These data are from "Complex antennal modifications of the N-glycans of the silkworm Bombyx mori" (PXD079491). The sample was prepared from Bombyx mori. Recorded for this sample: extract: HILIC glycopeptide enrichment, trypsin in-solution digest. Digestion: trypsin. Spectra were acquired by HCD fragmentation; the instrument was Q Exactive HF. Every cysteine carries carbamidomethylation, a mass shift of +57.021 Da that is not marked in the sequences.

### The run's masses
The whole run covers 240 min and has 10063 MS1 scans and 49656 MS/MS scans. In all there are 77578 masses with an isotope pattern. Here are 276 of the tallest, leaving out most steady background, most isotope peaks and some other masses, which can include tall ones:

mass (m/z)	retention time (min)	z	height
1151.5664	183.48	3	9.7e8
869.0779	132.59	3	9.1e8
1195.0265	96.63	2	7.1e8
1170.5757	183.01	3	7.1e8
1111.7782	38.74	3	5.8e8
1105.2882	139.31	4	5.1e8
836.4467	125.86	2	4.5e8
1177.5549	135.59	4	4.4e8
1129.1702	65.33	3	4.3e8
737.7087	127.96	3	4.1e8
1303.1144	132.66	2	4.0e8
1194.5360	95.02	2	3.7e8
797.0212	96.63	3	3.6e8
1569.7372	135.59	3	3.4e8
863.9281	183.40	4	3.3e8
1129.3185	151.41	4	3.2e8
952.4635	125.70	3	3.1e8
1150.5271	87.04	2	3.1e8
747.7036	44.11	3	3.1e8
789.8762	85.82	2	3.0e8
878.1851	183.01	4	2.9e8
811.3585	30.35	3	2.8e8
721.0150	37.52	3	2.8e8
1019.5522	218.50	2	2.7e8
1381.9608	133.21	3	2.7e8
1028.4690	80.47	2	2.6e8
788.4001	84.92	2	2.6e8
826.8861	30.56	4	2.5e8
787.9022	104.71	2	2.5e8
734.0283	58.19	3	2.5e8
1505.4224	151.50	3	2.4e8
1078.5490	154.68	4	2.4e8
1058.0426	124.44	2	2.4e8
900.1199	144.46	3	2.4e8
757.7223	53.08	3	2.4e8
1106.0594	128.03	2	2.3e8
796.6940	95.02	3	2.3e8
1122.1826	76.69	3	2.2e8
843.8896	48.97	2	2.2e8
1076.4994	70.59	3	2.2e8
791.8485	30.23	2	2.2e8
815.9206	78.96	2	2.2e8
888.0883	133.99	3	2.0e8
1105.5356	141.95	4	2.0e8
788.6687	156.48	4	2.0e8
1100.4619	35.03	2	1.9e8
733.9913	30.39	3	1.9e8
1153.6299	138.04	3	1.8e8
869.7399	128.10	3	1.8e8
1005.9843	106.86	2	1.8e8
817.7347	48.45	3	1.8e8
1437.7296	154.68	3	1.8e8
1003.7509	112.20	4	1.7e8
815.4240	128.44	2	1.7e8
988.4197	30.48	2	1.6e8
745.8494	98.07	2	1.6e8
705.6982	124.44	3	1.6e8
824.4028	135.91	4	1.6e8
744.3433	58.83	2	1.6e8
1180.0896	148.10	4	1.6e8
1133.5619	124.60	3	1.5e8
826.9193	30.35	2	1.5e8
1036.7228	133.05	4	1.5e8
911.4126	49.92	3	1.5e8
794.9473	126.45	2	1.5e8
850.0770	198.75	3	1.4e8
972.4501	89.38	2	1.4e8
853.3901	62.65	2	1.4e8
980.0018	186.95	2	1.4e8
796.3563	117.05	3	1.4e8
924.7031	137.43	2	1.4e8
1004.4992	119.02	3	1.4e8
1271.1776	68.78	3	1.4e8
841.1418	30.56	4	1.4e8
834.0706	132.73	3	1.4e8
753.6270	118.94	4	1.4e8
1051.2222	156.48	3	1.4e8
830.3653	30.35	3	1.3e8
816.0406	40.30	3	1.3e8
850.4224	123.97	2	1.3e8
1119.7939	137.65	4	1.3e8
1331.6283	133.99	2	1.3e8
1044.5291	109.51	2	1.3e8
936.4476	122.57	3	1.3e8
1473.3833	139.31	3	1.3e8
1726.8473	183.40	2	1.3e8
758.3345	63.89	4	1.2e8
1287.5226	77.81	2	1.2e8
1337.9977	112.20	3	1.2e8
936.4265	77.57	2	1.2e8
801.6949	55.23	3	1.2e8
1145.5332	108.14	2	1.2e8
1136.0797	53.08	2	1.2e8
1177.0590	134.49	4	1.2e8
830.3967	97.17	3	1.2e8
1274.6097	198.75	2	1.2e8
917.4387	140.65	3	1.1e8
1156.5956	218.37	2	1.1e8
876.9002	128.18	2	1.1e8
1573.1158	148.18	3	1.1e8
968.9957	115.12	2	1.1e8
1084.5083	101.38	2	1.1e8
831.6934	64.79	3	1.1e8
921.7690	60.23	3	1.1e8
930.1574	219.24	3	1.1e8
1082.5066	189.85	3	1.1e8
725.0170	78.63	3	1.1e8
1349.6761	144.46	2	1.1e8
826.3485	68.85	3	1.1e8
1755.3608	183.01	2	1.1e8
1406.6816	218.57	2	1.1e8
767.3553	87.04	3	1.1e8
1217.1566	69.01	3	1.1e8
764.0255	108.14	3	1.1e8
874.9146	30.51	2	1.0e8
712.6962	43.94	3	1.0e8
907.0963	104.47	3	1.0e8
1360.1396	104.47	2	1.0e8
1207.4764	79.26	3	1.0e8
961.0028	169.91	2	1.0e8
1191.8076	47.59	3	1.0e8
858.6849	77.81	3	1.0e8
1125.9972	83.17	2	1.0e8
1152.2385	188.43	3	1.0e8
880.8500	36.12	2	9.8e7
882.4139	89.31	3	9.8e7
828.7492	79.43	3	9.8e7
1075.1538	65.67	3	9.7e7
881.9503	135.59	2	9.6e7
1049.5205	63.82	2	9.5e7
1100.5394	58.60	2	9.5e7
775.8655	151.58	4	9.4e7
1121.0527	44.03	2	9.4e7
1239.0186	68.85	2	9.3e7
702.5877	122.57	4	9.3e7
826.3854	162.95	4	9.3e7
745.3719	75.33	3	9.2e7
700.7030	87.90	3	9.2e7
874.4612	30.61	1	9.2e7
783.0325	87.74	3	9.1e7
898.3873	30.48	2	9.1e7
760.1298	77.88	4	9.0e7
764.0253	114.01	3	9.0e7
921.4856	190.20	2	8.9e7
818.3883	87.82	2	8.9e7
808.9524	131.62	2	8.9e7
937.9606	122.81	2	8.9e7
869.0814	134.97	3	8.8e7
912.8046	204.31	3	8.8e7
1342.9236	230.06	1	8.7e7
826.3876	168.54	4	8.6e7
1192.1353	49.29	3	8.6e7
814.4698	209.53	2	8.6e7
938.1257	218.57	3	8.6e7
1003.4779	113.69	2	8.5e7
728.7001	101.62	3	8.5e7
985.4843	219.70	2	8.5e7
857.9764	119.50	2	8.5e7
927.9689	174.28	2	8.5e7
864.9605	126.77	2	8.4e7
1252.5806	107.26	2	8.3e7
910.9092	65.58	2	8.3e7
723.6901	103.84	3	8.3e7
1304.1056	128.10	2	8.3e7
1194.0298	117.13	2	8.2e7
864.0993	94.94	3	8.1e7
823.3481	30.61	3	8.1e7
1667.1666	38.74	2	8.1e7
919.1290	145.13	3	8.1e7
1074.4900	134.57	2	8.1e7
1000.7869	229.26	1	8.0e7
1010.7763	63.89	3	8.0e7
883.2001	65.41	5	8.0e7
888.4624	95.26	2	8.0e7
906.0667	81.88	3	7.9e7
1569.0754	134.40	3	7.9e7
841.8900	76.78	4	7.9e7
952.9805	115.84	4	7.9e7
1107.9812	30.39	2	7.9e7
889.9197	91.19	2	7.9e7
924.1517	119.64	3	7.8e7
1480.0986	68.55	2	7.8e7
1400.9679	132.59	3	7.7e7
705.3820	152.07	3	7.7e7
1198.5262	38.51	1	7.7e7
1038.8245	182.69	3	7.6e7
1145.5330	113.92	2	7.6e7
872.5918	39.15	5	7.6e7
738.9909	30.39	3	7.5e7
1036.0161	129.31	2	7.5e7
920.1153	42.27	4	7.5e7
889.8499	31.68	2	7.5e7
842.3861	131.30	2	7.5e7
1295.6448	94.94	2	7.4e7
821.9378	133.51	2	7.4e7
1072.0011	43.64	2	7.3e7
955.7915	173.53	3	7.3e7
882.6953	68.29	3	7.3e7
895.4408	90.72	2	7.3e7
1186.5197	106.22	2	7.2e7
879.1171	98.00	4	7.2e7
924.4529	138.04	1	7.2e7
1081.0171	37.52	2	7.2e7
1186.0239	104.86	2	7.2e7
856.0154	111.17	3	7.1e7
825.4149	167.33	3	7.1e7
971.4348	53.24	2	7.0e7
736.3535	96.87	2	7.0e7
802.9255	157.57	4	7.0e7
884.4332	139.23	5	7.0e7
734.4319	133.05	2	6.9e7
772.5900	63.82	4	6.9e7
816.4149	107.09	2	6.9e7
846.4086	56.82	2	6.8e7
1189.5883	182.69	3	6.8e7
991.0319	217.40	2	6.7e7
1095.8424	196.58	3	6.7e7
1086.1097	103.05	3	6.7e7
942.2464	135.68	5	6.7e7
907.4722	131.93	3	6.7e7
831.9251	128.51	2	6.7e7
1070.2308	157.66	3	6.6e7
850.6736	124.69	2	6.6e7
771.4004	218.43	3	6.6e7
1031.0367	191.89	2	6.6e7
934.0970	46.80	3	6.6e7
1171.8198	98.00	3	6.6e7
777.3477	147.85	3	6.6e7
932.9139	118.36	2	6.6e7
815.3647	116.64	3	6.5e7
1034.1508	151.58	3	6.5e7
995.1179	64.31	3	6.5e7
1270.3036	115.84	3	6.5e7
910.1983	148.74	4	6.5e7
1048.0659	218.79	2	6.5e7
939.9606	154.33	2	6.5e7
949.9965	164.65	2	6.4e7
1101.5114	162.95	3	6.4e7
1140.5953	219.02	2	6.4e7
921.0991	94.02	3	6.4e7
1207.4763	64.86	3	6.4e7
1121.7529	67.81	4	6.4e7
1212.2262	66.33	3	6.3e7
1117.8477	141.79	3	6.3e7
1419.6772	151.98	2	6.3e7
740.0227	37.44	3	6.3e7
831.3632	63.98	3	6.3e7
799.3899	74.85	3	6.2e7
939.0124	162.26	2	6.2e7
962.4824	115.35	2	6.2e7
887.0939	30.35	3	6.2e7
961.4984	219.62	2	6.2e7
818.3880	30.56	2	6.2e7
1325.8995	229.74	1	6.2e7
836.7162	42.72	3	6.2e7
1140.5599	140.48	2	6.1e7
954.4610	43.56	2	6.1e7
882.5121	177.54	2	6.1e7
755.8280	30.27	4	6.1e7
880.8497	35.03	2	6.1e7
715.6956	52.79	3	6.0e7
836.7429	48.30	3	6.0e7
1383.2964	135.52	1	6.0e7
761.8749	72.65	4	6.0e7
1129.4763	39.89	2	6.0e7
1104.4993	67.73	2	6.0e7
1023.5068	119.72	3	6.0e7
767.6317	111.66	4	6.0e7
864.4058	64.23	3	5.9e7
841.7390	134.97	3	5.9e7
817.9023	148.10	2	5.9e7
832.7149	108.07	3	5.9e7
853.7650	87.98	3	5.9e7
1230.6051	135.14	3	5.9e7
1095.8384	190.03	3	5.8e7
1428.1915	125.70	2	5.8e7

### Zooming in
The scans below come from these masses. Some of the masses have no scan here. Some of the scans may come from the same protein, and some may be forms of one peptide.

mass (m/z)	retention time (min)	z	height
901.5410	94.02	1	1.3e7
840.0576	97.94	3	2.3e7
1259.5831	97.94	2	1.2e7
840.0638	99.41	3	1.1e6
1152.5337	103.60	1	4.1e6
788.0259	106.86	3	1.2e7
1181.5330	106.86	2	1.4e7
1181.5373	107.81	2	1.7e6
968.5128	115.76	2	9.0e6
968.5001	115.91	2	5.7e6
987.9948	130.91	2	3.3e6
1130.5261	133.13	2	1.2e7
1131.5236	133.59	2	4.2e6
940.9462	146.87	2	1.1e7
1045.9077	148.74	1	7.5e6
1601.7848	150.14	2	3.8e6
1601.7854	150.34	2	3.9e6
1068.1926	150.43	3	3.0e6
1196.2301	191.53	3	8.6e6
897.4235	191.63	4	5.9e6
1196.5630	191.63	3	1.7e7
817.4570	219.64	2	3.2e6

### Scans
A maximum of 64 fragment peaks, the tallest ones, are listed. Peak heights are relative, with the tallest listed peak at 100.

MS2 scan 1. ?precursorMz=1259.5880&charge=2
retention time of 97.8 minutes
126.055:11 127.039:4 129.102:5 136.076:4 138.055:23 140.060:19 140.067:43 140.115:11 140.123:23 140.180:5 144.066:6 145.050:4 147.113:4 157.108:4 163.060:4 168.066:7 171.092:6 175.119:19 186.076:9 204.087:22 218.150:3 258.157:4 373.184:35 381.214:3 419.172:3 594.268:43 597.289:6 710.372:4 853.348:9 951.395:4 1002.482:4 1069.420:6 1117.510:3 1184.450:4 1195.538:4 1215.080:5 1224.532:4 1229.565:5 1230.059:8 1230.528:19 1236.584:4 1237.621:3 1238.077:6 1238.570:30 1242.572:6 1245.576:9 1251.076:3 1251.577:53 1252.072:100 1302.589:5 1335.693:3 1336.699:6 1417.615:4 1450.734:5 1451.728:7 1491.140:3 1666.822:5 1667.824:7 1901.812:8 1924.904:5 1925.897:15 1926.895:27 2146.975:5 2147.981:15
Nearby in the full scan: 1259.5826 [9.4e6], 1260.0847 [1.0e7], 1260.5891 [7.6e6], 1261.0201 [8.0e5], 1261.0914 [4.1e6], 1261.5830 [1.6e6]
Candidate peptides:
* RTDTGSYTIQLVNSEGSDSATCR	90%
Fragment ions: 136.08 Y immonium, 157.11 y1-H2O, 175.12 y1, 258.16 b2, 373.18 b3, 419.17 y3-NH3, 594.27 y5, 853.35 y8, 1069.42 y10, 1251.08 precursor-NH3(2+), 1335.69 b12, 1924.90 b18

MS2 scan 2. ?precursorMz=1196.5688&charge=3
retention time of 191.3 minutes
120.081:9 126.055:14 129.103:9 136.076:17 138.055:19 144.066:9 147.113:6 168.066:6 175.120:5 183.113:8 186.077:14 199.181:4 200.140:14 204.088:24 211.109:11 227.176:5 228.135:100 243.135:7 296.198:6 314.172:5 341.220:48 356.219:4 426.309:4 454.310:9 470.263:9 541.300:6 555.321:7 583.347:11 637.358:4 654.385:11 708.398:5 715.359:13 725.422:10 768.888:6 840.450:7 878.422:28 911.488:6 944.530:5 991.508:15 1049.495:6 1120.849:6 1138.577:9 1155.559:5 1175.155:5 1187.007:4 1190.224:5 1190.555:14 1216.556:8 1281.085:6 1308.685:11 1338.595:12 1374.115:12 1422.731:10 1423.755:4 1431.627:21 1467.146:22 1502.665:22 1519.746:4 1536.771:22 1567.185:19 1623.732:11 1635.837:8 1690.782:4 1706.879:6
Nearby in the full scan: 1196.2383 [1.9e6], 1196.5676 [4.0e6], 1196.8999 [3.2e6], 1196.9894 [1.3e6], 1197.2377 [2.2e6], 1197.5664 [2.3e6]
Candidate peptides:
* LNILEAADADEGDYTCEAVNNIGFIYCTGHLK selected as M+1	99%
Fragment ions: 120.08 F immonium, 129.10 y1-H2O, 136.08 Y immonium, 147.11 y1, 199.18 int IL-CO, 200.14 a2, 211.11 b2-NH3, 227.18 int IL, 228.14 b2, 243.14 int LE, 314.17 int LEA, 341.22 b3, 356.22 int ILE, 470.26 int NILE, 583.35 b5, 637.36 b6-NH3, 654.39 b6, 708.40 b7-NH3, 715.36 y6, 725.42 b7, 768.89 y13(2+), 840.45 b8, 878.42 y7, 911.49 b9, 991.51 y8, 1138.58 y9, 1155.56 b11, 1190.22 precursor-H2O(3+), 1190.56 precursor-NH3(3+), 1216.56 y21(2+), 1281.09 y22(2+), 1308.69 y11, 1338.60 y23(2+), 1374.12 y24(2+), 1422.73 y12, 1431.63 y25(2+), 1467.15 y26(2+), 1502.67 y27(2+), 1519.75 y13-NH3, 1536.77 y13, 1567.19 y28(2+), 1623.73 y29(2+), 1635.84 y14, 1706.88 y15

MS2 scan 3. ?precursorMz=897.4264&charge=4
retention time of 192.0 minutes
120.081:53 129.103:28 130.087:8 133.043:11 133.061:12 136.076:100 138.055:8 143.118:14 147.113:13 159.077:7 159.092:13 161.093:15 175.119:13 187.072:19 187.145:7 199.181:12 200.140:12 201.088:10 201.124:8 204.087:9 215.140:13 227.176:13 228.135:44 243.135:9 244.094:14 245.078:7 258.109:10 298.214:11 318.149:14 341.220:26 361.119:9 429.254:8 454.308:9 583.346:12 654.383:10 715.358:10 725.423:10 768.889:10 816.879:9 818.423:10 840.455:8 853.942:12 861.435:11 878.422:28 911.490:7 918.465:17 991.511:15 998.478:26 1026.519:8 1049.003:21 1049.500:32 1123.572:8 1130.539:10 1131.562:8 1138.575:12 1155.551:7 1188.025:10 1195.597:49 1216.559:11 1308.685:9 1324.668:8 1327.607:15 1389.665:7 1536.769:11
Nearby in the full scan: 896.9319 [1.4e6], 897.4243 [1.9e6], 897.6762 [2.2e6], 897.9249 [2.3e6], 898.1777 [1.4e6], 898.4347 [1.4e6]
Candidate peptides:
* LNILEAADADEGDYTCEAVNNIGFIYCTGHLK	99%
Fragment ions: 120.08 F immonium, 129.10 y1-H2O, 130.09 y1-NH3, 133.04 C(cam) immonium, 136.08 Y immonium, 147.11 y1, 159.08 int TG, 187.07 int AD, 199.18 int IL-CO, 200.14 a2, 201.09 int EA, 215.14 int LE-CO, 227.18 int IL, 228.14 b2, 243.14 int LE, 245.08 int DE, 258.11 int AAD, 341.22 b3, 361.12 int CEA, 454.31 b4, 583.35 b5, 654.38 b6, 715.36 y6, 725.42 b7, 768.89 y13(2+), 818.42 y14(2+), 840.46 b8, 853.94 y15(2+), 878.42 y7, 911.49 b9, 918.47 y16(2+), 991.51 y8, 998.48 y17(2+), 1026.52 b10, 1049.00 y18(2+), 1049.50 y18(2+) M+1, 1130.54 y19(2+), 1138.58 y9, 1155.55 b11, 1195.60 y10, 1216.56 y21(2+), 1308.69 y11, 1327.61 b13, 1536.77 y13

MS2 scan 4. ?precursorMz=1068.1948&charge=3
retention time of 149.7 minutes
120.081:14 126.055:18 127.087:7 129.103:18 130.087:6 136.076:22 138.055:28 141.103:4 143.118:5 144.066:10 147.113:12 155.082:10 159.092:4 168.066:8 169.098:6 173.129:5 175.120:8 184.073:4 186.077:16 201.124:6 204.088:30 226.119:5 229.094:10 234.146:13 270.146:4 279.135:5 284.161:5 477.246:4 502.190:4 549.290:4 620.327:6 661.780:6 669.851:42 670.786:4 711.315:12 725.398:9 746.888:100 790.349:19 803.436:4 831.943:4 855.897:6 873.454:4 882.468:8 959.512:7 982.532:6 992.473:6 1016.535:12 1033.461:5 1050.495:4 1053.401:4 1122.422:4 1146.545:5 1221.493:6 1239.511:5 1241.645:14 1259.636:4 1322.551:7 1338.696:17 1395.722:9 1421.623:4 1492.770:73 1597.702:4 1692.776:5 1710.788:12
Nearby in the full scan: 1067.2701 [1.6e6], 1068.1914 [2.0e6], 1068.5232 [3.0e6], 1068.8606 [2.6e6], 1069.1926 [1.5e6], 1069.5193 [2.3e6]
Candidate peptides:
* NNSGETSDTFSVTVTGLPGPPQGPLEASDISK	99%
Fragment ions: 120.08 F immonium, 127.09 int PG-CO, 129.10 y1-H2O, 130.09 y1-NH3, 147.11 y1, 155.08 int PG, 173.13 int VT-CO, 201.12 int VT, 226.12 int PQ, 229.09 b2, 234.15 y2, 477.25 int PGPPQ, 502.19 b5, 549.29 y5, 620.33 y6, 669.85 y13(2+), 746.89 y15(2+), 803.44 y16(2+), 831.94 y17(2+), 873.45 y18-H2O(2+), 882.47 y18(2+), 959.51 y9, 982.53 y20(2+), 1016.54 y10, 1239.51 b12, 1241.65 y12, 1322.55 b13-H2O, 1338.70 y13, 1395.72 y14, 1421.62 b14-H2O, 1492.77 y15, 1597.70 b16, 1692.78 b17-H2O, 1710.79 b17

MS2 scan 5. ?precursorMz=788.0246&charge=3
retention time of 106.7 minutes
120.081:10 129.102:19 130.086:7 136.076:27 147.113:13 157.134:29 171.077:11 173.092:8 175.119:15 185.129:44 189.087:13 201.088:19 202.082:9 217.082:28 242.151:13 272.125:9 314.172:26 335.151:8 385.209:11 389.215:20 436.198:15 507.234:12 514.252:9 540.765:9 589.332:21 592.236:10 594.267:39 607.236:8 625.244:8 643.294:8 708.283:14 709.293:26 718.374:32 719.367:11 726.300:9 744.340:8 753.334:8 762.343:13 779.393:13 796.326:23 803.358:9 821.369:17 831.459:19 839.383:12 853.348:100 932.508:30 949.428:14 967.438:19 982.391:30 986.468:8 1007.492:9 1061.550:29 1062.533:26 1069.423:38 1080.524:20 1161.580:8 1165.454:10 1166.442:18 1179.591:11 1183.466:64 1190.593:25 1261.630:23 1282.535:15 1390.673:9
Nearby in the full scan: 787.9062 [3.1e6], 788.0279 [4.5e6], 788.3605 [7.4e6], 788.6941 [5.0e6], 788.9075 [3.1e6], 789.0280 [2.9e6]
Relative to scan 1, this peptide measures about 156.11 Da lighter. Recurring here: that scan's y1, y5, y8 and y10. Shifted by that mass: that scan's b12 to 1179.59 (b11 here).
Candidate peptides:
* TDTGSYTIQLVNSEGSDSATCR	99%
Fragment ions: 136.08 Y immonium, 173.09 int AT, 175.12 y1, 189.09 a2, 202.08 int NS, 217.08 b2, 242.15 int IQ, 335.15 y2, 436.20 y3, 507.23 y4, 592.24 y11(2+), 594.27 y5, 607.24 b6-H2O, 625.24 b6, 708.28 b7-H2O, 709.29 y6, 726.30 b7, 753.33 y14-H2O(2+), 762.34 y14(2+), 796.33 y7, 821.37 b8-H2O, 839.38 b8, 853.35 y8, 949.43 b9-H2O, 967.44 b9, 982.39 y9, 1069.42 y10, 1080.52 b10, 1161.58 b11-H2O, 1165.45 y11-H2O, 1166.44 y11-NH3, 1179.59 b11, 1183.47 y11, 1282.54 y12
Further peaks fit a co-eluting peptide: LAEAEETIESLNQK, 2+, precursor 787.91. Ions: 147.11 y1, 185.13 b2, 314.17 b3, 385.21 b4, 389.22 y3, 514.25 b5, 589.33 y5, 643.29 b6, 718.37 y6, 744.34 b7, 831.46 y7, 932.51 y8, 986.47 b9, 1061.55 y9, 1190.59 y10, 1261.63 y11, 1390.67 y12

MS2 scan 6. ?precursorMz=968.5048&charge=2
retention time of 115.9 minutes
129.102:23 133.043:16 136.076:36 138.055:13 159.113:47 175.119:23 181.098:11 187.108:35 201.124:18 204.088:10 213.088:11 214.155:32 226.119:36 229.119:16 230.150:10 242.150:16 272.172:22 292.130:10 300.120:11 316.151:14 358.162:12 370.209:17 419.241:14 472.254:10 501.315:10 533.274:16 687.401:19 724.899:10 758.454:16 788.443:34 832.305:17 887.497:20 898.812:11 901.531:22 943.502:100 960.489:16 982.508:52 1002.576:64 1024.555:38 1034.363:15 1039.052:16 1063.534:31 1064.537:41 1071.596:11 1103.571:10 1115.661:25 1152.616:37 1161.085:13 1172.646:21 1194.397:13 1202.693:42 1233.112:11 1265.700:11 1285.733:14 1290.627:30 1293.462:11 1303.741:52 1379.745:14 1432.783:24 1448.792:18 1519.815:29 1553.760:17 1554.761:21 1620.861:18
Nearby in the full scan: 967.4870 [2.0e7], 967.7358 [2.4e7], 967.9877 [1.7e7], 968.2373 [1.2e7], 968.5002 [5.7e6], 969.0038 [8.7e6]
Candidate peptides:
* SVETSETSITITWTKPR	99%
Fragment ions: 159.11 a2, 175.12 y1, 187.11 b2, 272.17 y2, 316.15 b3, 501.32 y4, 687.40 y5, 788.44 y6, 901.53 y7, 1002.58 y8, 1115.66 y9, 1202.69 y10, 1285.73 y11-H2O, 1303.74 y11, 1432.78 y12, 1519.82 y13, 1620.86 y14
Further peaks fit a co-eluting peptide: SFHCDGQSDCVDGSDEIGCAQVYITKPPQPSYVR, 4+, precursor 968.94. Ions: 832.31 b7, 943.50 y8, 1034.36 b9, 1071.60 y9, 1172.65 y10, 1194.40 b10, 1293.46 b11, 1448.79 y12

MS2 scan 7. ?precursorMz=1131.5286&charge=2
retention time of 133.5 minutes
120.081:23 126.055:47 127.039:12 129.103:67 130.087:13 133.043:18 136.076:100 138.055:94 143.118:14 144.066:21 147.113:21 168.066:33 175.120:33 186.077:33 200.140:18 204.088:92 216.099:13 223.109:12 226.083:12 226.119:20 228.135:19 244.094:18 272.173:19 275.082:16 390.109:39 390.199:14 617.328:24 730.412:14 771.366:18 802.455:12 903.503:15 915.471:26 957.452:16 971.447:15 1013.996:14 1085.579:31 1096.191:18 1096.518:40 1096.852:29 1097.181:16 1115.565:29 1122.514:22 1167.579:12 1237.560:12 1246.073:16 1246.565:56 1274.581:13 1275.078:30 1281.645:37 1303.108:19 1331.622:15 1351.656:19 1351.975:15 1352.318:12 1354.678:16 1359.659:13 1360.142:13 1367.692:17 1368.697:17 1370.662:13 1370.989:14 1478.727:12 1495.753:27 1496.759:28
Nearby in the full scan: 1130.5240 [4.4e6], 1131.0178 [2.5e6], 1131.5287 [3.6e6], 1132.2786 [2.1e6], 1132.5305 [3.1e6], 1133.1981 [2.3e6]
Candidate peptides:
* CNDYNVQDTTFTALNLNEK selected as M+2	50%
* CNDYNVQ(deam)DTTFTALNLNEK selected as M+1	15%
* CNDYN(deam)VQDTTFTALNLNEK selected as M+1	5%
Fragment ions for the leading candidate: 120.08 F immonium, 129.10 y1-H2O, 130.09 y1-NH3, 133.04 a1, 136.08 Y immonium, 147.11 y1, 275.08 b2, 390.11 b3, 390.20 y3, 617.33 y5, 730.41 y6

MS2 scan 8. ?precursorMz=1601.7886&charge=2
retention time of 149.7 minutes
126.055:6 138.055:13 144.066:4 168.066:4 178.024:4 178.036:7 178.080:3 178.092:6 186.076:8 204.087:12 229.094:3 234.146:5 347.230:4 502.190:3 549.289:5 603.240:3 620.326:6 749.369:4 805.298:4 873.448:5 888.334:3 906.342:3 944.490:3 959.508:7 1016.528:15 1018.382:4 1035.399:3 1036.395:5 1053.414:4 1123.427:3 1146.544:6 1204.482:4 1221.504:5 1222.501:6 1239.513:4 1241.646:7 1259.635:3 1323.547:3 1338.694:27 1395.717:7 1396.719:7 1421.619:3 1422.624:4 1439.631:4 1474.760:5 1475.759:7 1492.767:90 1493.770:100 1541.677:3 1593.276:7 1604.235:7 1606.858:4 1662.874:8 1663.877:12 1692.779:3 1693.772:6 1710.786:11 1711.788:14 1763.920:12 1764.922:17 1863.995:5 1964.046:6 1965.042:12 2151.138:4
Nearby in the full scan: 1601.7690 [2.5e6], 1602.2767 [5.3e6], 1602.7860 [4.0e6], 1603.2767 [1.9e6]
The same neutral mass as scan 4, at another charge and at about the same time. Recurring here: scan 4's y5, y6, y9, y10, y12, y13, y14 and y15.
Candidate peptides:
* NNSGETSDTFSVTVTGLPGPPQGPLEASDISK	99%
Fragment ions: 229.09 b2, 234.15 y2, 347.23 y3, 502.19 b5, 549.29 y5, 603.24 b6, 620.33 y6, 749.37 y7, 805.30 b8, 888.33 b9-H2O, 906.34 b9, 959.51 y9, 1016.53 y10, 1035.40 b10-H2O, 1036.40 b10-NH3, 1053.41 b10, 1123.43 b11-NH3, 1221.50 b12-H2O, 1222.50 b12-H2O M+1, 1239.51 b12, 1241.65 y12, 1323.55 b13-NH3, 1338.69 y13, 1395.72 y14, 1396.72 y14 M+1, 1421.62 b14-H2O, 1422.62 b14-H2O M+1, 1439.63 b14, 1474.76 y15-H2O, 1475.76 y15-H2O M+1, 1492.77 y15, 1493.77 y15 M+1, 1593.28 precursor-NH3(2+), 1662.87 y17, 1663.88 y17 M+1, 1692.78 b17-H2O, 1693.77 b17-NH3, 1710.79 b17, 1711.79 b17 M+1, 1763.92 y18, 1764.92 y18 M+1, 1964.05 y20, 1965.04 y20 M+1

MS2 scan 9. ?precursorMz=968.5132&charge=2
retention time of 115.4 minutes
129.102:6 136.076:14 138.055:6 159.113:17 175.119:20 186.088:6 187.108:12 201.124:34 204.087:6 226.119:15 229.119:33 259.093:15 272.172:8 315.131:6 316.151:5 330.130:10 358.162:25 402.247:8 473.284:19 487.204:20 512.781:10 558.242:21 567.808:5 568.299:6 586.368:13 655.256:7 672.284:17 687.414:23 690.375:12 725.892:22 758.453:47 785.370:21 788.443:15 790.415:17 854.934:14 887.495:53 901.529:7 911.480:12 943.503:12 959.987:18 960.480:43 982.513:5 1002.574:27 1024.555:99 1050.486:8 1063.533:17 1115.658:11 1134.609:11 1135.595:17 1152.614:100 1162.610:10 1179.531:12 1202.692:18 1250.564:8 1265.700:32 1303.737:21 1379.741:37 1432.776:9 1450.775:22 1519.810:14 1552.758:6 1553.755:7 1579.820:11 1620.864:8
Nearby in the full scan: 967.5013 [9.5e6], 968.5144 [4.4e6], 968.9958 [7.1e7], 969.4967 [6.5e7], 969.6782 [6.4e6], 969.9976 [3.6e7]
Same precursor as scan 6. Shared peaks include scan 6's y7, y8, y9, y10, y11, y12, y13 and y14.
Candidate peptides:
* SVETSETSITITWTKPR	99%
Fragment ions: 159.11 a2, 175.12 y1, 187.11 b2, 272.17 y2, 316.15 b3, 788.44 y6, 901.53 y7, 959.99 precursor-NH3(2+), 1002.57 y8, 1115.66 y9, 1202.69 y10, 1303.74 y11, 1432.78 y12, 1519.81 y13, 1620.86 y14
Further peaks fit a co-eluting peptide: DLEEANIQHEATLANLR, 2+, precursor 969.00. Ions: 229.12 b2, 358.16 b3, 402.25 y3, 473.28 y4, 487.20 b4, 558.24 b5, 586.37 y5, 672.28 b6, 687.41 y6, 758.45 y7, 785.37 b7, 887.50 y8, 1024.56 y9, 1050.49 b9, 1152.61 y10, 1179.53 b10, 1250.56 b11, 1265.70 y11, 1379.74 y12, 1450.78 y13, 1579.82 y14

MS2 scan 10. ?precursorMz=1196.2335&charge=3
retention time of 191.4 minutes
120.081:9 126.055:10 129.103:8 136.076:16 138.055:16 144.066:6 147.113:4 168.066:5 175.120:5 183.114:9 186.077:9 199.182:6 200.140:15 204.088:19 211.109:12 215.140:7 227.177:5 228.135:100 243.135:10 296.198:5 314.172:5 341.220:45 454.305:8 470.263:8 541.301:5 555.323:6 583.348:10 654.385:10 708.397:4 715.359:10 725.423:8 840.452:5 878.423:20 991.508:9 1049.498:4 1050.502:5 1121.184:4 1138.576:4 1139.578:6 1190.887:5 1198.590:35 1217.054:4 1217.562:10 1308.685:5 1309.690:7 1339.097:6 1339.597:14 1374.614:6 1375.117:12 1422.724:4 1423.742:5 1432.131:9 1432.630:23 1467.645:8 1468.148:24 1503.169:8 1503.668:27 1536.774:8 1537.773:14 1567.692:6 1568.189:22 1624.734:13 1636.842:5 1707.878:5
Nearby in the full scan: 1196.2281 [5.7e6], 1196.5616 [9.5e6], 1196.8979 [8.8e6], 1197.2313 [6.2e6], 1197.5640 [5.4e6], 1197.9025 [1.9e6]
Same neutral mass as scan 3, in a different charge state. Recurring here: scan 3's b8, y1, y6, y7, y8, y9, y11 and y13.
Candidate peptides:
* LNILEAADADEGDYTCEAVNNIGFIYCTGHLK	99%
Fragment ions: 120.08 F immonium, 129.10 y1-H2O, 136.08 Y immonium, 147.11 y1, 199.18 int IL-CO, 200.14 a2, 211.11 b2-NH3, 215.14 int LE-CO, 227.18 int IL, 228.14 b2, 243.14 int LE, 314.17 int LEA, 341.22 b3, 454.31 b4, 470.26 int NILE, 555.32 y5, 583.35 b5, 654.39 b6, 708.40 b7-NH3, 715.36 y6, 725.42 b7, 840.45 b8, 878.42 y7, 991.51 y8, 1138.58 y9, 1139.58 y9 M+1, 1308.69 y11, 1309.69 y11 M+1, 1422.72 y12, 1536.77 y13

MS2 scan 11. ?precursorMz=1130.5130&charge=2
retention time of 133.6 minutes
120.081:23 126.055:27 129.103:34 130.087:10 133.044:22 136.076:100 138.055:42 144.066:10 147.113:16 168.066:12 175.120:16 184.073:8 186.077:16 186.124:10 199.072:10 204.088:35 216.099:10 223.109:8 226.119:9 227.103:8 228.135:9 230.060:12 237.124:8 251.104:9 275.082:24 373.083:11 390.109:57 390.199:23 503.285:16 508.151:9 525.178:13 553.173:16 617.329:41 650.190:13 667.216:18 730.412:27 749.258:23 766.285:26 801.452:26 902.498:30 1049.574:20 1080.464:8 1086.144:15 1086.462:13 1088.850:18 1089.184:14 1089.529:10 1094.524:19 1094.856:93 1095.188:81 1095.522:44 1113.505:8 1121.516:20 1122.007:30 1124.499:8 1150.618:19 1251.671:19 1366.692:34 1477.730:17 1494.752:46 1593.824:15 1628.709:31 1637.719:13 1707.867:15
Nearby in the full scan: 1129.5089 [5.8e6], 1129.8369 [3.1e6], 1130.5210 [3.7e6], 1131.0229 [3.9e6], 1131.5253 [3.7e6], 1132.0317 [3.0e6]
Candidate peptides:
* CNDYNVQDTTFTALNLNEK	99%
Fragment ions: 120.08 F immonium, 129.10 y1-H2O, 130.09 y1-NH3, 133.04 a1, 136.08 Y immonium, 147.11 y1, 228.14 int VQ, 275.08 b2, 373.08 b3-NH3, 390.11 b3, 390.20 y3, 503.29 y4, 525.18 a4, 553.17 b4, 617.33 y5, 650.19 b5-NH3, 667.22 b5, 730.41 y6, 749.26 b6-NH3, 766.29 b6, 801.45 y7, 902.50 y8, 1049.57 y9, 1121.52 precursor-H2O(2+), 1122.01 precursor-NH3(2+), 1150.62 y10, 1251.67 y11, 1366.69 y12, 1477.73 y13-NH3, 1494.75 y13, 1593.82 y14, 1707.87 y15

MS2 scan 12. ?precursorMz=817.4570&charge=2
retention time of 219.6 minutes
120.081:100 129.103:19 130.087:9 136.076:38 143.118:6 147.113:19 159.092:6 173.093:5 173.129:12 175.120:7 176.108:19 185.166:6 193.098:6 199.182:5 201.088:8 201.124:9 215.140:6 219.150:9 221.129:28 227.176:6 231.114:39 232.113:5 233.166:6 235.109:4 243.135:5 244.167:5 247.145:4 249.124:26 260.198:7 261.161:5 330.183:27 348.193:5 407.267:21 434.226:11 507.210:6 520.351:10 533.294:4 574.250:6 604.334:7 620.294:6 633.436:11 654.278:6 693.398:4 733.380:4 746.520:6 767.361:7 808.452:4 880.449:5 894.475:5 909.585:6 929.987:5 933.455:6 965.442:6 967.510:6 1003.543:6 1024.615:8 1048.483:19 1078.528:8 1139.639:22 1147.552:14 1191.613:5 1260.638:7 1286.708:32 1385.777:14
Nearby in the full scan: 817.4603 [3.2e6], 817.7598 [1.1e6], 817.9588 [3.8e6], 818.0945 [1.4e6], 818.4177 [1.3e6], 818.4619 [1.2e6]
Candidate peptides:
* FTVFDDYILIFIK	99%
Fragment ions: 120.08 F immonium, 129.10 y1-H2O, 130.09 y1-NH3, 136.08 Y immonium, 147.11 y1, 173.13 int TV-CO, 199.18 int IL-CO, 201.12 int TV, 219.15 int VF-CO, 221.13 a2, 227.18 int IL, 231.11 b2-H2O, 233.17 int IF-CO, 247.15 int VF, 249.12 b2, 260.20 y2, 261.16 int IF, 330.18 b3-H2O, 348.19 b3, 407.27 y3, 507.21 int DDYI, 520.35 y4, 633.44 y5, 693.40 y11(2+), 746.52 y6, 808.45 precursor-H2O(2+), 909.59 y7, 1024.62 y8, 1139.64 y9, 1286.71 y10, 1385.78 y11

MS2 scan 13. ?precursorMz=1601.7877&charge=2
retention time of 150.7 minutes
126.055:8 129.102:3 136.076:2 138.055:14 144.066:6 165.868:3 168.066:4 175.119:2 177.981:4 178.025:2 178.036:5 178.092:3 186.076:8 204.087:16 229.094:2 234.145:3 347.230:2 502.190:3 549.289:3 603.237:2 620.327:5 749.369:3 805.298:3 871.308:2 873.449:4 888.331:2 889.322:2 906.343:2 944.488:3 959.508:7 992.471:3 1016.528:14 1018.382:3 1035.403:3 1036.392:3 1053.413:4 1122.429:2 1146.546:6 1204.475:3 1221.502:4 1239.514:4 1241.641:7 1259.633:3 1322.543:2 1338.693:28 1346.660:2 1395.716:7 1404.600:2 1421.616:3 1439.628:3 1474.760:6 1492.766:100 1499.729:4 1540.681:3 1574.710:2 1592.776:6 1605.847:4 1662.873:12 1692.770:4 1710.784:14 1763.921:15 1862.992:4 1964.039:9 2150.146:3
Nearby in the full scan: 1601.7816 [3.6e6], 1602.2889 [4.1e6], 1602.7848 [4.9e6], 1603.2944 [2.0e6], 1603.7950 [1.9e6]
Same neutral mass as scan 4, at another charge. The peaks in common include that scan's y5, y6, y9, y10, y12, y13, y14 and y15.
Candidate peptides:
* NNSGETSDTFSVTVTGLPGPPQGPLEASDISK	99%
Fragment ions: 129.10 y1-H2O, 229.09 b2, 234.15 y2, 347.23 y3, 502.19 b5, 549.29 y5, 603.24 b6, 620.33 y6, 749.37 y7, 805.30 b8, 888.33 b9-H2O, 889.32 b9-NH3, 906.34 b9, 959.51 y9, 1016.53 y10, 1035.40 b10-H2O, 1036.39 b10-NH3, 1053.41 b10, 1122.43 b11-H2O, 1221.50 b12-H2O, 1239.51 b12, 1241.64 y12, 1322.54 b13-H2O, 1338.69 y13, 1395.72 y14, 1421.62 b14-H2O, 1439.63 b14, 1474.76 y15-H2O, 1492.77 y15, 1540.68 b15, 1592.78 precursor-H2O(2+), 1605.85 y16, 1662.87 y17, 1692.77 b17-H2O, 1710.78 b17, 1763.92 y18, 1862.99 y19, 1964.04 y20, 2150.15 y22

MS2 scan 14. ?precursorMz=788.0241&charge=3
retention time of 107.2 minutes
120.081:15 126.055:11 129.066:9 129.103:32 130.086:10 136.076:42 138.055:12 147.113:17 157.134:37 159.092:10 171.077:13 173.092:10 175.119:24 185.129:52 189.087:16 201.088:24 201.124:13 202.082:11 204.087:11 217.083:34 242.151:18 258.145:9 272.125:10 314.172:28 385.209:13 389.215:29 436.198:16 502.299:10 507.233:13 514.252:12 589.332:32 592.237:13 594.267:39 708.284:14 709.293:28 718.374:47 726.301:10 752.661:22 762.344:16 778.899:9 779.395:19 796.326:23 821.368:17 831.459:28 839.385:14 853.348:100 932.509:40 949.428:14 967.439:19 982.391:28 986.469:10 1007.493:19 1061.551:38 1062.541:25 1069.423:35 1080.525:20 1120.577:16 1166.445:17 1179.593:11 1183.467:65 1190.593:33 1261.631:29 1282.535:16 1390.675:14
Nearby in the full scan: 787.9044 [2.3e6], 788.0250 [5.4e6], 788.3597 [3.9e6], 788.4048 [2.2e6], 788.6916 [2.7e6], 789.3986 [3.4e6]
The same precursor as scan 5. The peaks in common include that scan's y7, y8, y9, y10, y11, y11(2+), y12 and y14(2+).
Candidate peptides:
* TDTGSYTIQLVNSEGSDSATCR	99%
Fragment ions: 136.08 Y immonium, 173.09 int AT, 175.12 y1, 189.09 a2, 202.08 int NS, 217.08 b2, 242.15 int IQ, 436.20 y3, 507.23 y4, 592.24 y11(2+), 594.27 y5, 708.28 b7-H2O, 709.29 y6, 726.30 b7, 762.34 y14(2+), 796.33 y7, 821.37 b8-H2O, 839.39 b8, 853.35 y8, 949.43 b9-H2O, 967.44 b9, 982.39 y9, 1069.42 y10, 1080.53 b10, 1166.45 y11-NH3, 1179.59 b11, 1183.47 y11, 1282.54 y12
Further peaks fit a co-eluting peptide: LAEAEETIESLNQK, 2+, precursor 787.91. Ions: 147.11 y1, 185.13 b2, 314.17 b3, 385.21 b4, 389.22 y3, 502.30 y4, 514.25 b5, 589.33 y5, 718.37 y6, 831.46 y7, 932.51 y8, 986.47 b9, 1061.55 y9, 1190.59 y10, 1261.63 y11, 1390.68 y12

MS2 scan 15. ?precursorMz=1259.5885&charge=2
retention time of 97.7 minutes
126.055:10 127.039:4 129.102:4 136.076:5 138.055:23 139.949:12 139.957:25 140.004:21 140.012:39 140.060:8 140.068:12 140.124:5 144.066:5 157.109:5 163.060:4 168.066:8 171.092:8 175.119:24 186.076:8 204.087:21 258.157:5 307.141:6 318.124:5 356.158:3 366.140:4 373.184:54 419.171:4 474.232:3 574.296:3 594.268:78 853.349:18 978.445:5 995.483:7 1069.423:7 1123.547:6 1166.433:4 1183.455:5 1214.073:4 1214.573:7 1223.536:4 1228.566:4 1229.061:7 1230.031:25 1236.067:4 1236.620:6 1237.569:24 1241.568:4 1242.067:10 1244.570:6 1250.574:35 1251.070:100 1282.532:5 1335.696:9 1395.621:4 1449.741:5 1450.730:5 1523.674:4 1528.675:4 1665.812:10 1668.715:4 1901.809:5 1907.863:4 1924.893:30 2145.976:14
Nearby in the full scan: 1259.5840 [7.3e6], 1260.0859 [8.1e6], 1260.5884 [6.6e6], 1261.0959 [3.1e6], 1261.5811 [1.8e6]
Same precursor as scan 1 and at about the same time. Recurring here: that scan's b2, b3, b12, b18, y1, y5, y8 and y10.
Candidate peptides:
* RTDTGSYTIQLVNSEGSDSATCR	99%
Fragment ions: 136.08 Y immonium, 157.11 y1-H2O, 175.12 y1, 258.16 b2, 318.12 y2-NH3, 356.16 b3-NH3, 373.18 b3, 419.17 y3-NH3, 474.23 b4, 594.27 y5, 853.35 y8, 995.48 b9, 1069.42 y10, 1123.55 b10, 1166.43 y11-NH3, 1236.62 b11, 1250.57 precursor-H2O(2+), 1251.07 precursor-NH3(2+), 1282.53 y12, 1335.70 b12, 1395.62 y13, 1449.74 b13, 1523.67 y14, 1665.81 b15, 1907.86 b18-NH3, 1924.89 b18, 2145.98 y20

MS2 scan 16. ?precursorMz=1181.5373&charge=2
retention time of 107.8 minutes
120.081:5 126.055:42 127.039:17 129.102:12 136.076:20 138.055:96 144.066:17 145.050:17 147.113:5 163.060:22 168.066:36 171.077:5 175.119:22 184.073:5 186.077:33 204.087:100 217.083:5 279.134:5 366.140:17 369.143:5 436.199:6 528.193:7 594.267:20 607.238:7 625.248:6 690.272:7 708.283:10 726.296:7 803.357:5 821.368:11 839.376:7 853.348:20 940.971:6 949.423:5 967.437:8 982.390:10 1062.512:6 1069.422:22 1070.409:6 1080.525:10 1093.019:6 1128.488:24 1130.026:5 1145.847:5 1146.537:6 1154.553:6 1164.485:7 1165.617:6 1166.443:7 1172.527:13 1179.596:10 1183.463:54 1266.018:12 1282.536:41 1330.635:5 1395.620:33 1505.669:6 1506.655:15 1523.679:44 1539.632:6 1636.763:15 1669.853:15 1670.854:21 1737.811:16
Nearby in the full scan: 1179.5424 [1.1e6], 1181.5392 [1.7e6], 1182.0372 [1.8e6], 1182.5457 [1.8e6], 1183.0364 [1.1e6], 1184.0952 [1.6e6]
The same neutral mass as scan 5, in a different charge state. Shared peaks include scan 5's y1, y3, y5, y8, y9, y10, y11 and y12.
Candidate peptides:
* TDTGSYTIQLVNSEGSDSATCR	99%
Fragment ions: 136.08 Y immonium, 175.12 y1, 217.08 b2, 436.20 y3, 594.27 y5, 607.24 b6-H2O, 625.25 b6, 708.28 b7-H2O, 726.30 b7, 821.37 b8-H2O, 839.38 b8, 853.35 y8, 949.42 b9-H2O, 967.44 b9, 982.39 y9, 1062.51 b10-H2O, 1069.42 y10, 1080.53 b10, 1166.44 y11-NH3, 1172.53 precursor-H2O(2+), 1179.60 b11, 1183.46 y11, 1282.54 y12, 1395.62 y13, 1505.67 y14-H2O, 1506.66 y14-NH3, 1523.68 y14, 1636.76 y15, 1737.81 y16

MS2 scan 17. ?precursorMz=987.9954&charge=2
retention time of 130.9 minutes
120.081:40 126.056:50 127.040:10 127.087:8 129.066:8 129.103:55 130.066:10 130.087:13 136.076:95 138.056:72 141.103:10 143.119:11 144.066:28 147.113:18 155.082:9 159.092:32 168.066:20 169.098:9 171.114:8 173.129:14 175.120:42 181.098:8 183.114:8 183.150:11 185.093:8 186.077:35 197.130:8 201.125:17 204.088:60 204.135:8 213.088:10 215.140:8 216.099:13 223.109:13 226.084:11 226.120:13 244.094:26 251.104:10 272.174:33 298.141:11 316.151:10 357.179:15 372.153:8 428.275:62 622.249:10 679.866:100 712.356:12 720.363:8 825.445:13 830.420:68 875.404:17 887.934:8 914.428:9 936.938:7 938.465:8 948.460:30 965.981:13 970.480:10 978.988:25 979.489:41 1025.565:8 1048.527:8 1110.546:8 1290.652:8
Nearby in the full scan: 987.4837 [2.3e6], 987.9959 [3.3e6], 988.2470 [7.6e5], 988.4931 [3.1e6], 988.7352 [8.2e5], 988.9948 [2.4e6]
Candidate peptides:
* VTDWDGSTATVLWDRPR	90%
Fragment ions: 159.09 W immonium, 173.13 a2, 175.12 y1, 183.11 b2-H2O, 201.13 b2, 272.17 y2, 298.14 b3-H2O, 316.15 b3, 428.28 y3, 679.87 y12(2+), 712.36 y5-NH3, 825.45 y6-NH3, 830.42 y14(2+), 887.93 y15(2+), 938.47 y16(2+), 978.99 precursor-H2O(2+), 979.49 precursor-H2O(2+) M+1, 1025.57 y8-NH3

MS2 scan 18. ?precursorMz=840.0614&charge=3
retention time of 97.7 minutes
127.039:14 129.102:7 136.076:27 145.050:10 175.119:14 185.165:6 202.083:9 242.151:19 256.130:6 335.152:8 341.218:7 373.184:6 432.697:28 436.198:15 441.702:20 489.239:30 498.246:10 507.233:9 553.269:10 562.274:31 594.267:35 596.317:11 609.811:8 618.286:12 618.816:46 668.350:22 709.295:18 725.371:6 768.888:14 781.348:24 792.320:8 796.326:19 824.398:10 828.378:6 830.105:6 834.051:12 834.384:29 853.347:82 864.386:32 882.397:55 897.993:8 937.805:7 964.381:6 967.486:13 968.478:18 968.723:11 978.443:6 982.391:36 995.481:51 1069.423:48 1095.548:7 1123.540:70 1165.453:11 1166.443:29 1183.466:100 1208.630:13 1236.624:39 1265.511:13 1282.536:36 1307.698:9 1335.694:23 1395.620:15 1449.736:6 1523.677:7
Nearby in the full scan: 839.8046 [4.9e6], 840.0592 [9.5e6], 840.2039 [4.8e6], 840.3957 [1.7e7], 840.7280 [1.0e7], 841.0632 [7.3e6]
The same neutral mass as scan 15, in a different charge state and at about the same time. Shared peaks include scan 15's b13, y1, y5, y8, y10, y12, y13 and y14.
Candidate peptides:
* RTDTGSYTIQLVNSEGSDSATCR	99%
Fragment ions: 136.08 Y immonium, 175.12 y1, 202.08 int NS, 242.15 int IQ, 335.15 y2, 341.22 int QLV, 373.18 b3, 432.70 b8-H2O(2+), 436.20 y3, 441.70 b8(2+), 489.24 b9-H2O(2+), 498.25 b9(2+), 507.23 y4, 553.27 b10-H2O(2+), 562.27 b10(2+), 594.27 y5, 609.81 b11-H2O(2+), 618.29 b6, 618.82 b11(2+), 668.35 b12(2+), 709.30 y6, 725.37 b13(2+), 768.89 b14(2+), 781.35 b7, 796.33 y7, 824.40 b15-H2O(2+), 834.05 precursor-H2O(3+), 834.38 precursor-NH3(3+), 853.35 y8, 864.39 b8-H2O, 882.40 b8, 964.38 y9-H2O, 967.49 a9, 982.39 y9, 995.48 b9, 1069.42 y10, 1095.55 a10, 1123.54 b10, 1165.45 y11-H2O, 1166.44 y11-NH3, 1183.47 y11, 1208.63 a11, 1236.62 b11, 1265.51 y12-NH3, 1282.54 y12, 1307.70 a12, 1335.69 b12, 1395.62 y13, 1449.74 b13, 1523.68 y14

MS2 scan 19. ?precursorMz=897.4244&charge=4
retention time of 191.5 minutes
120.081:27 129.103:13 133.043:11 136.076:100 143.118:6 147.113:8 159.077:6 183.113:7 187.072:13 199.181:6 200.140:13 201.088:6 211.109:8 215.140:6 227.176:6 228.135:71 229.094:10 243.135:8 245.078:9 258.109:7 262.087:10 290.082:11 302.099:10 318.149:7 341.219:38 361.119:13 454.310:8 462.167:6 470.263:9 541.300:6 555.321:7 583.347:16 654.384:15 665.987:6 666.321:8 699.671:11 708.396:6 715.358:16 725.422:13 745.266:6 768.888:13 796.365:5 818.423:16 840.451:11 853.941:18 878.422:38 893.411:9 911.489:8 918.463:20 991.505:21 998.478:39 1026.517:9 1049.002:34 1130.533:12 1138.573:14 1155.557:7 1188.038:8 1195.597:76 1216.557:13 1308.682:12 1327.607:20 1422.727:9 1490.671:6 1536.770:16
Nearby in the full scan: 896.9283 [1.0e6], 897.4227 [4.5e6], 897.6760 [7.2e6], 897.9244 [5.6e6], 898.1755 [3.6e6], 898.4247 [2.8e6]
Same precursor as scan 3. Recurring here: that scan's y13(2+), y14(2+), y15(2+), y16(2+), y17(2+), y18(2+), y19(2+) and y21(2+).
Candidate peptides:
* LNILEAADADEGDYTCEAVNNIGFIYCTGHLK	99%
Fragment ions: 120.08 F immonium, 129.10 y1-H2O, 133.04 C(cam) immonium, 136.08 Y immonium, 147.11 y1, 159.08 int TG, 187.07 int AD, 199.18 int IL-CO, 200.14 a2, 201.09 int EA, 211.11 b2-NH3, 215.14 int LE-CO, 227.18 int IL, 228.14 b2, 229.09 int NN, 243.14 int LE, 245.08 int DE, 258.11 int AAD, 262.09 int TC, 290.08 int CE, 302.10 int DAD, 341.22 b3, 361.12 int CEA, 462.17 int TCEA, 470.26 int NILE, 555.32 y5, 583.35 b5, 654.38 b6, 665.99 y17(3+), 666.32 y17(3+) M+1, 699.67 y18(3+), 708.40 b7-NH3, 715.36 y6, 725.42 b7, 768.89 y13(2+), 818.42 y14(2+), 840.45 b8, 853.94 y15(2+), 878.42 y7, 911.49 b9, 918.46 y16(2+), 991.51 y8, 998.48 y17(2+), 1026.52 b10, 1049.00 y18(2+), 1130.53 y19(2+), 1138.57 y9, 1155.56 b11, 1188.04 y20(2+), 1195.60 y10, 1216.56 y21(2+), 1308.68 y11, 1327.61 b13, 1422.73 y12, 1490.67 b14, 1536.77 y13

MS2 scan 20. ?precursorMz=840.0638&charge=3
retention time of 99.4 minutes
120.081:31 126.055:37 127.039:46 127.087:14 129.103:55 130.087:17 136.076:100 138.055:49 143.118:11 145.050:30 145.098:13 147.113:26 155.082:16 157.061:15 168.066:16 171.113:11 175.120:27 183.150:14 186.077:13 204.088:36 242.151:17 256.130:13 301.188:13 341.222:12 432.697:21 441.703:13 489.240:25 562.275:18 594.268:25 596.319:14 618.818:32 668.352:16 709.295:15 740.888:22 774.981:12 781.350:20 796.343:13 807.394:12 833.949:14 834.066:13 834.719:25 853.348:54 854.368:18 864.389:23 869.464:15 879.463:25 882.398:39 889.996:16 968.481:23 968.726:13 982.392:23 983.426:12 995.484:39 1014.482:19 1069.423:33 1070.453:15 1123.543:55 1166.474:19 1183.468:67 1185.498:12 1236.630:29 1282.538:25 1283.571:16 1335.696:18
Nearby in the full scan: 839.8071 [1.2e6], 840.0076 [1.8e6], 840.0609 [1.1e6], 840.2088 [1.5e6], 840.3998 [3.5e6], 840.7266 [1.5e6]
Same neutral mass as scan 15, in a different charge state, but 2 min later. Shared peaks include that scan's b10, b11, b12, y1, y5, y8, y10 and y12.
Candidate peptides:
* RTDTGSYTIQLVNSEGSDSATCR	99%
Fragment ions: 136.08 Y immonium, 175.12 y1, 242.15 int IQ, 341.22 int QLV, 432.70 b8-H2O(2+), 441.70 b8(2+), 489.24 b9-H2O(2+), 562.28 b10(2+), 594.27 y5, 618.82 b11(2+), 668.35 b12(2+), 709.30 y6, 781.35 b7, 853.35 y8, 864.39 b8-H2O, 882.40 b8, 982.39 y9, 995.48 b9, 1069.42 y10, 1123.54 b10, 1183.47 y11, 1236.63 b11, 1282.54 y12, 1335.70 b12

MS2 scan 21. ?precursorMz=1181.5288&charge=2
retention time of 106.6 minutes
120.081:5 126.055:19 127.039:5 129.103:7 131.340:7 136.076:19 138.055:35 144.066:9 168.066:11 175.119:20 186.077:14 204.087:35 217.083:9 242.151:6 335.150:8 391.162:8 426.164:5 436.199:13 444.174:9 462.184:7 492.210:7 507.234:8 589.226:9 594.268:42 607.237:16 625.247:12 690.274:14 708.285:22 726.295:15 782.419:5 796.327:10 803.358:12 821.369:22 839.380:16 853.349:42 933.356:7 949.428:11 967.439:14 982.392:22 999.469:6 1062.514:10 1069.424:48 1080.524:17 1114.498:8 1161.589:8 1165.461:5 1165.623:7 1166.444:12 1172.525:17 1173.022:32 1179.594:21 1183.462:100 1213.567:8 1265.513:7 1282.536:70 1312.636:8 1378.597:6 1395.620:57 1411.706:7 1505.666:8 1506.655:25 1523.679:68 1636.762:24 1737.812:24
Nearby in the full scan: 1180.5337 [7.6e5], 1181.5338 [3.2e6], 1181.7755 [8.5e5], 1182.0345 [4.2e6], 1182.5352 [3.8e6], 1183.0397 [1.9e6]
The same neutral mass as scan 14, at another charge. Shared peaks include that scan's y4, y5, y7, y8, y9, y10, y11 and y12.
Candidate peptides:
* TDTGSYTIQLVNSEGSDSATCR	99%
Fragment ions: 136.08 Y immonium, 175.12 y1, 217.08 b2, 242.15 int IQ, 335.15 y2, 436.20 y3, 444.17 b5-H2O, 462.18 b5, 507.23 y4, 594.27 y5, 607.24 b6-H2O, 625.25 b6, 708.29 b7-H2O, 726.30 b7, 796.33 y7, 821.37 b8-H2O, 839.38 b8, 853.35 y8, 949.43 b9-H2O, 967.44 b9, 982.39 y9, 1062.51 b10-H2O, 1069.42 y10, 1080.52 b10, 1161.59 b11-H2O, 1165.46 y11-H2O, 1166.44 y11-NH3, 1172.53 precursor-H2O(2+), 1173.02 precursor-NH3(2+), 1179.59 b11, 1183.46 y11, 1265.51 y12-NH3, 1282.54 y12, 1378.60 y13-NH3, 1395.62 y13, 1505.67 y14-H2O, 1506.66 y14-NH3, 1523.68 y14, 1636.76 y15, 1737.81 y16

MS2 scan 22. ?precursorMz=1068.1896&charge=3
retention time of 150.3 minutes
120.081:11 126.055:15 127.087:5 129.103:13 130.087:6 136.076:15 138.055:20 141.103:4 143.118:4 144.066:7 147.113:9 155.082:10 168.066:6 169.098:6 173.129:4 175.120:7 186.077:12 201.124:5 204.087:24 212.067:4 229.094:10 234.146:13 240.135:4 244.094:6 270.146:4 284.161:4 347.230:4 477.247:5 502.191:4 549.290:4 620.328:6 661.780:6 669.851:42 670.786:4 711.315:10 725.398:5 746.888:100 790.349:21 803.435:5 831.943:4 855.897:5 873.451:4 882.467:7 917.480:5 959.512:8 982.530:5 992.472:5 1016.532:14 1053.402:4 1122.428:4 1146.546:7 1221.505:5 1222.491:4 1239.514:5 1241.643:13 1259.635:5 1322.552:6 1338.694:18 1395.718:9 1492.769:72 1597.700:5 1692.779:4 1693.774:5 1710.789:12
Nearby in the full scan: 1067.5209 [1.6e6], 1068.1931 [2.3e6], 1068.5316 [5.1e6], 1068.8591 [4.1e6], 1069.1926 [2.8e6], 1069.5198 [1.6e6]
Same neutral mass as scan 13, in a different charge state and at about the same time. Recurring here: scan 13's y5, y6, y9, y10, y12, y13, y14 and y15.
Candidate peptides:
* NNSGETSDTFSVTVTGLPGPPQGPLEASDISK	99%
Fragment ions: 120.08 F immonium, 127.09 int PG-CO, 129.10 y1-H2O, 130.09 y1-NH3, 147.11 y1, 155.08 int PG, 173.13 int VT-CO, 201.12 int VT, 212.07 b2-NH3, 229.09 b2, 234.15 y2, 347.23 y3, 477.25 int PGPPQ, 502.19 b5, 549.29 y5, 620.33 y6, 669.85 y13(2+), 746.89 y15(2+), 803.44 y16(2+), 831.94 y17(2+), 882.47 y18(2+), 959.51 y9, 982.53 y20(2+), 1016.53 y10, 1122.43 b11-H2O, 1221.51 b12-H2O, 1222.49 b12-NH3, 1239.51 b12, 1241.64 y12, 1322.55 b13-H2O, 1338.69 y13, 1395.72 y14, 1492.77 y15, 1597.70 b16, 1692.78 b17-H2O, 1693.77 b17-NH3, 1710.79 b17

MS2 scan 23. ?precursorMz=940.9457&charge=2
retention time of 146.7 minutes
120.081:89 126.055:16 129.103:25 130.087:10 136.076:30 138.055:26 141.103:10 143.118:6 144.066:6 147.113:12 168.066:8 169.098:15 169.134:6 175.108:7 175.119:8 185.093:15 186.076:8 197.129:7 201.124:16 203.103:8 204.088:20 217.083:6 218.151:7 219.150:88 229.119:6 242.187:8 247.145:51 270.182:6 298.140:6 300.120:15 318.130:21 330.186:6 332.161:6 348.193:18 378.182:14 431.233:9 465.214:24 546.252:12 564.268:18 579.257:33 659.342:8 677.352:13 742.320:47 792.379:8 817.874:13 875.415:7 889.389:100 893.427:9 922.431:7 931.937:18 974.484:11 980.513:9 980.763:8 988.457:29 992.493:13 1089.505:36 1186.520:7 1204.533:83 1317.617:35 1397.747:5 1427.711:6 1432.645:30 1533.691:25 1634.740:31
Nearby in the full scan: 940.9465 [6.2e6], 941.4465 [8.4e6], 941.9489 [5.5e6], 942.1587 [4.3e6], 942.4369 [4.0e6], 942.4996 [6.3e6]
Candidate peptides:
* FVTTDIDTVFYNSCAK	99%
Fragment ions: 120.08 F immonium, 129.10 y1-H2O, 130.09 y1-NH3, 136.08 Y immonium, 147.11 y1, 175.11 int TT-CO, 185.09 int TT-H2O, 201.12 y2-NH3, 203.10 int TT, 217.08 int TD, 218.15 y2, 219.15 a2, 229.12 int DI, 247.15 b2, 300.12 int TTD-H2O, 318.13 int TTD, 330.19 b3-H2O, 348.19 b3, 378.18 y3, 431.23 b4-H2O, 465.21 y4, 546.25 b5-H2O, 564.27 b5, 579.26 y5, 659.34 b6-H2O, 677.35 b6, 742.32 y6, 792.38 b7, 817.87 y14(2+), 875.42 b8-H2O, 889.39 y7, 893.43 b8, 931.94 precursor-H2O(2+), 974.48 b9-H2O, 988.46 y8, 992.49 b9, 1089.51 y9, 1186.52 y10-H2O, 1204.53 y10, 1317.62 y11, 1432.65 y12, 1533.69 y13, 1634.74 y14

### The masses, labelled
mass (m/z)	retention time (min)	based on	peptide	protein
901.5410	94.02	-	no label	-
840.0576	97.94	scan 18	RTDTGSYTIQLVNSEGSDSATCR	Hemolin (A0A8R2M820)
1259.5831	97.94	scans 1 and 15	RTDTGSYTIQLVNSEGSDSATCR	Hemolin (A0A8R2M820)
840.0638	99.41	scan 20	RTDTGSYTIQLVNSEGSDSATCR	Hemolin (A0A8R2M820)
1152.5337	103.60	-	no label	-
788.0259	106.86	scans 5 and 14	TDTGSYTIQLVNSEGSDSATCR	Hemolin (A0A8R2M820)
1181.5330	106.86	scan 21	TDTGSYTIQLVNSEGSDSATCR	Hemolin (A0A8R2M820)
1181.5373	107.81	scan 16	TDTGSYTIQLVNSEGSDSATCR	Hemolin (A0A8R2M820)
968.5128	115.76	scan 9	SVETSETSITITWTKPR	Hemolin (A0A8R2M820)
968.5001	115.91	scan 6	SVETSETSITITWTKPR	Hemolin (A0A8R2M820)
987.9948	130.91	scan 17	VTDWDGSTATVLWDRPR	Hemolin (A0A8R2M820)
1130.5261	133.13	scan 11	CNDYNVQDTTFTALNLNEK	Hemolin (A0A8R2M820)
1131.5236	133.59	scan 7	CNDYNVQDTTFTALNLNEK selected as M+2 (only a guess)	Hemolin (A0A8R2M820), if the peptide is right
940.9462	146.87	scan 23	FVTTDIDTVFYNSCAK	Hemolin (A0A8R2M820)
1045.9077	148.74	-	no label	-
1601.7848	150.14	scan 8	NNSGETSDTFSVTVTGLPGPPQGPLEASDISK	Hemolin (A0A8R2M820)
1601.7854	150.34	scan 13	NNSGETSDTFSVTVTGLPGPPQGPLEASDISK	Hemolin (A0A8R2M820)
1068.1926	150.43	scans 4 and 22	NNSGETSDTFSVTVTGLPGPPQGPLEASDISK	Hemolin (A0A8R2M820)
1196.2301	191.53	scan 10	LNILEAADADEGDYTCEAVNNIGFIYCTGHLK	Hemolin (A0A8R2M820)
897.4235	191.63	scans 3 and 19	LNILEAADADEGDYTCEAVNNIGFIYCTGHLK	Hemolin (A0A8R2M820)
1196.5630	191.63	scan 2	LNILEAADADEGDYTCEAVNNIGFIYCTGHLK selected as M+1	Hemolin (A0A8R2M820)
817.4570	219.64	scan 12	FTVFDDYILIFIK	Hemolin (A0A8R2M820)

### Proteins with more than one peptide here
- Scans 1, 2, 3, 4, 5, 6, 8, 9, 10, 11, 12, 13, 14, 15, 16, 17, 18, 19, 20, 21, 22 and 23: 9 peptides of Hemolin (A0A8R2M820). These scans cover residues 7719-7735, 7862-7900, 8015-8031, 8156-8174, 8268-8299, 8352-8364 and 8380-8411 of its 9878 residues. Scan 7 may belong here too.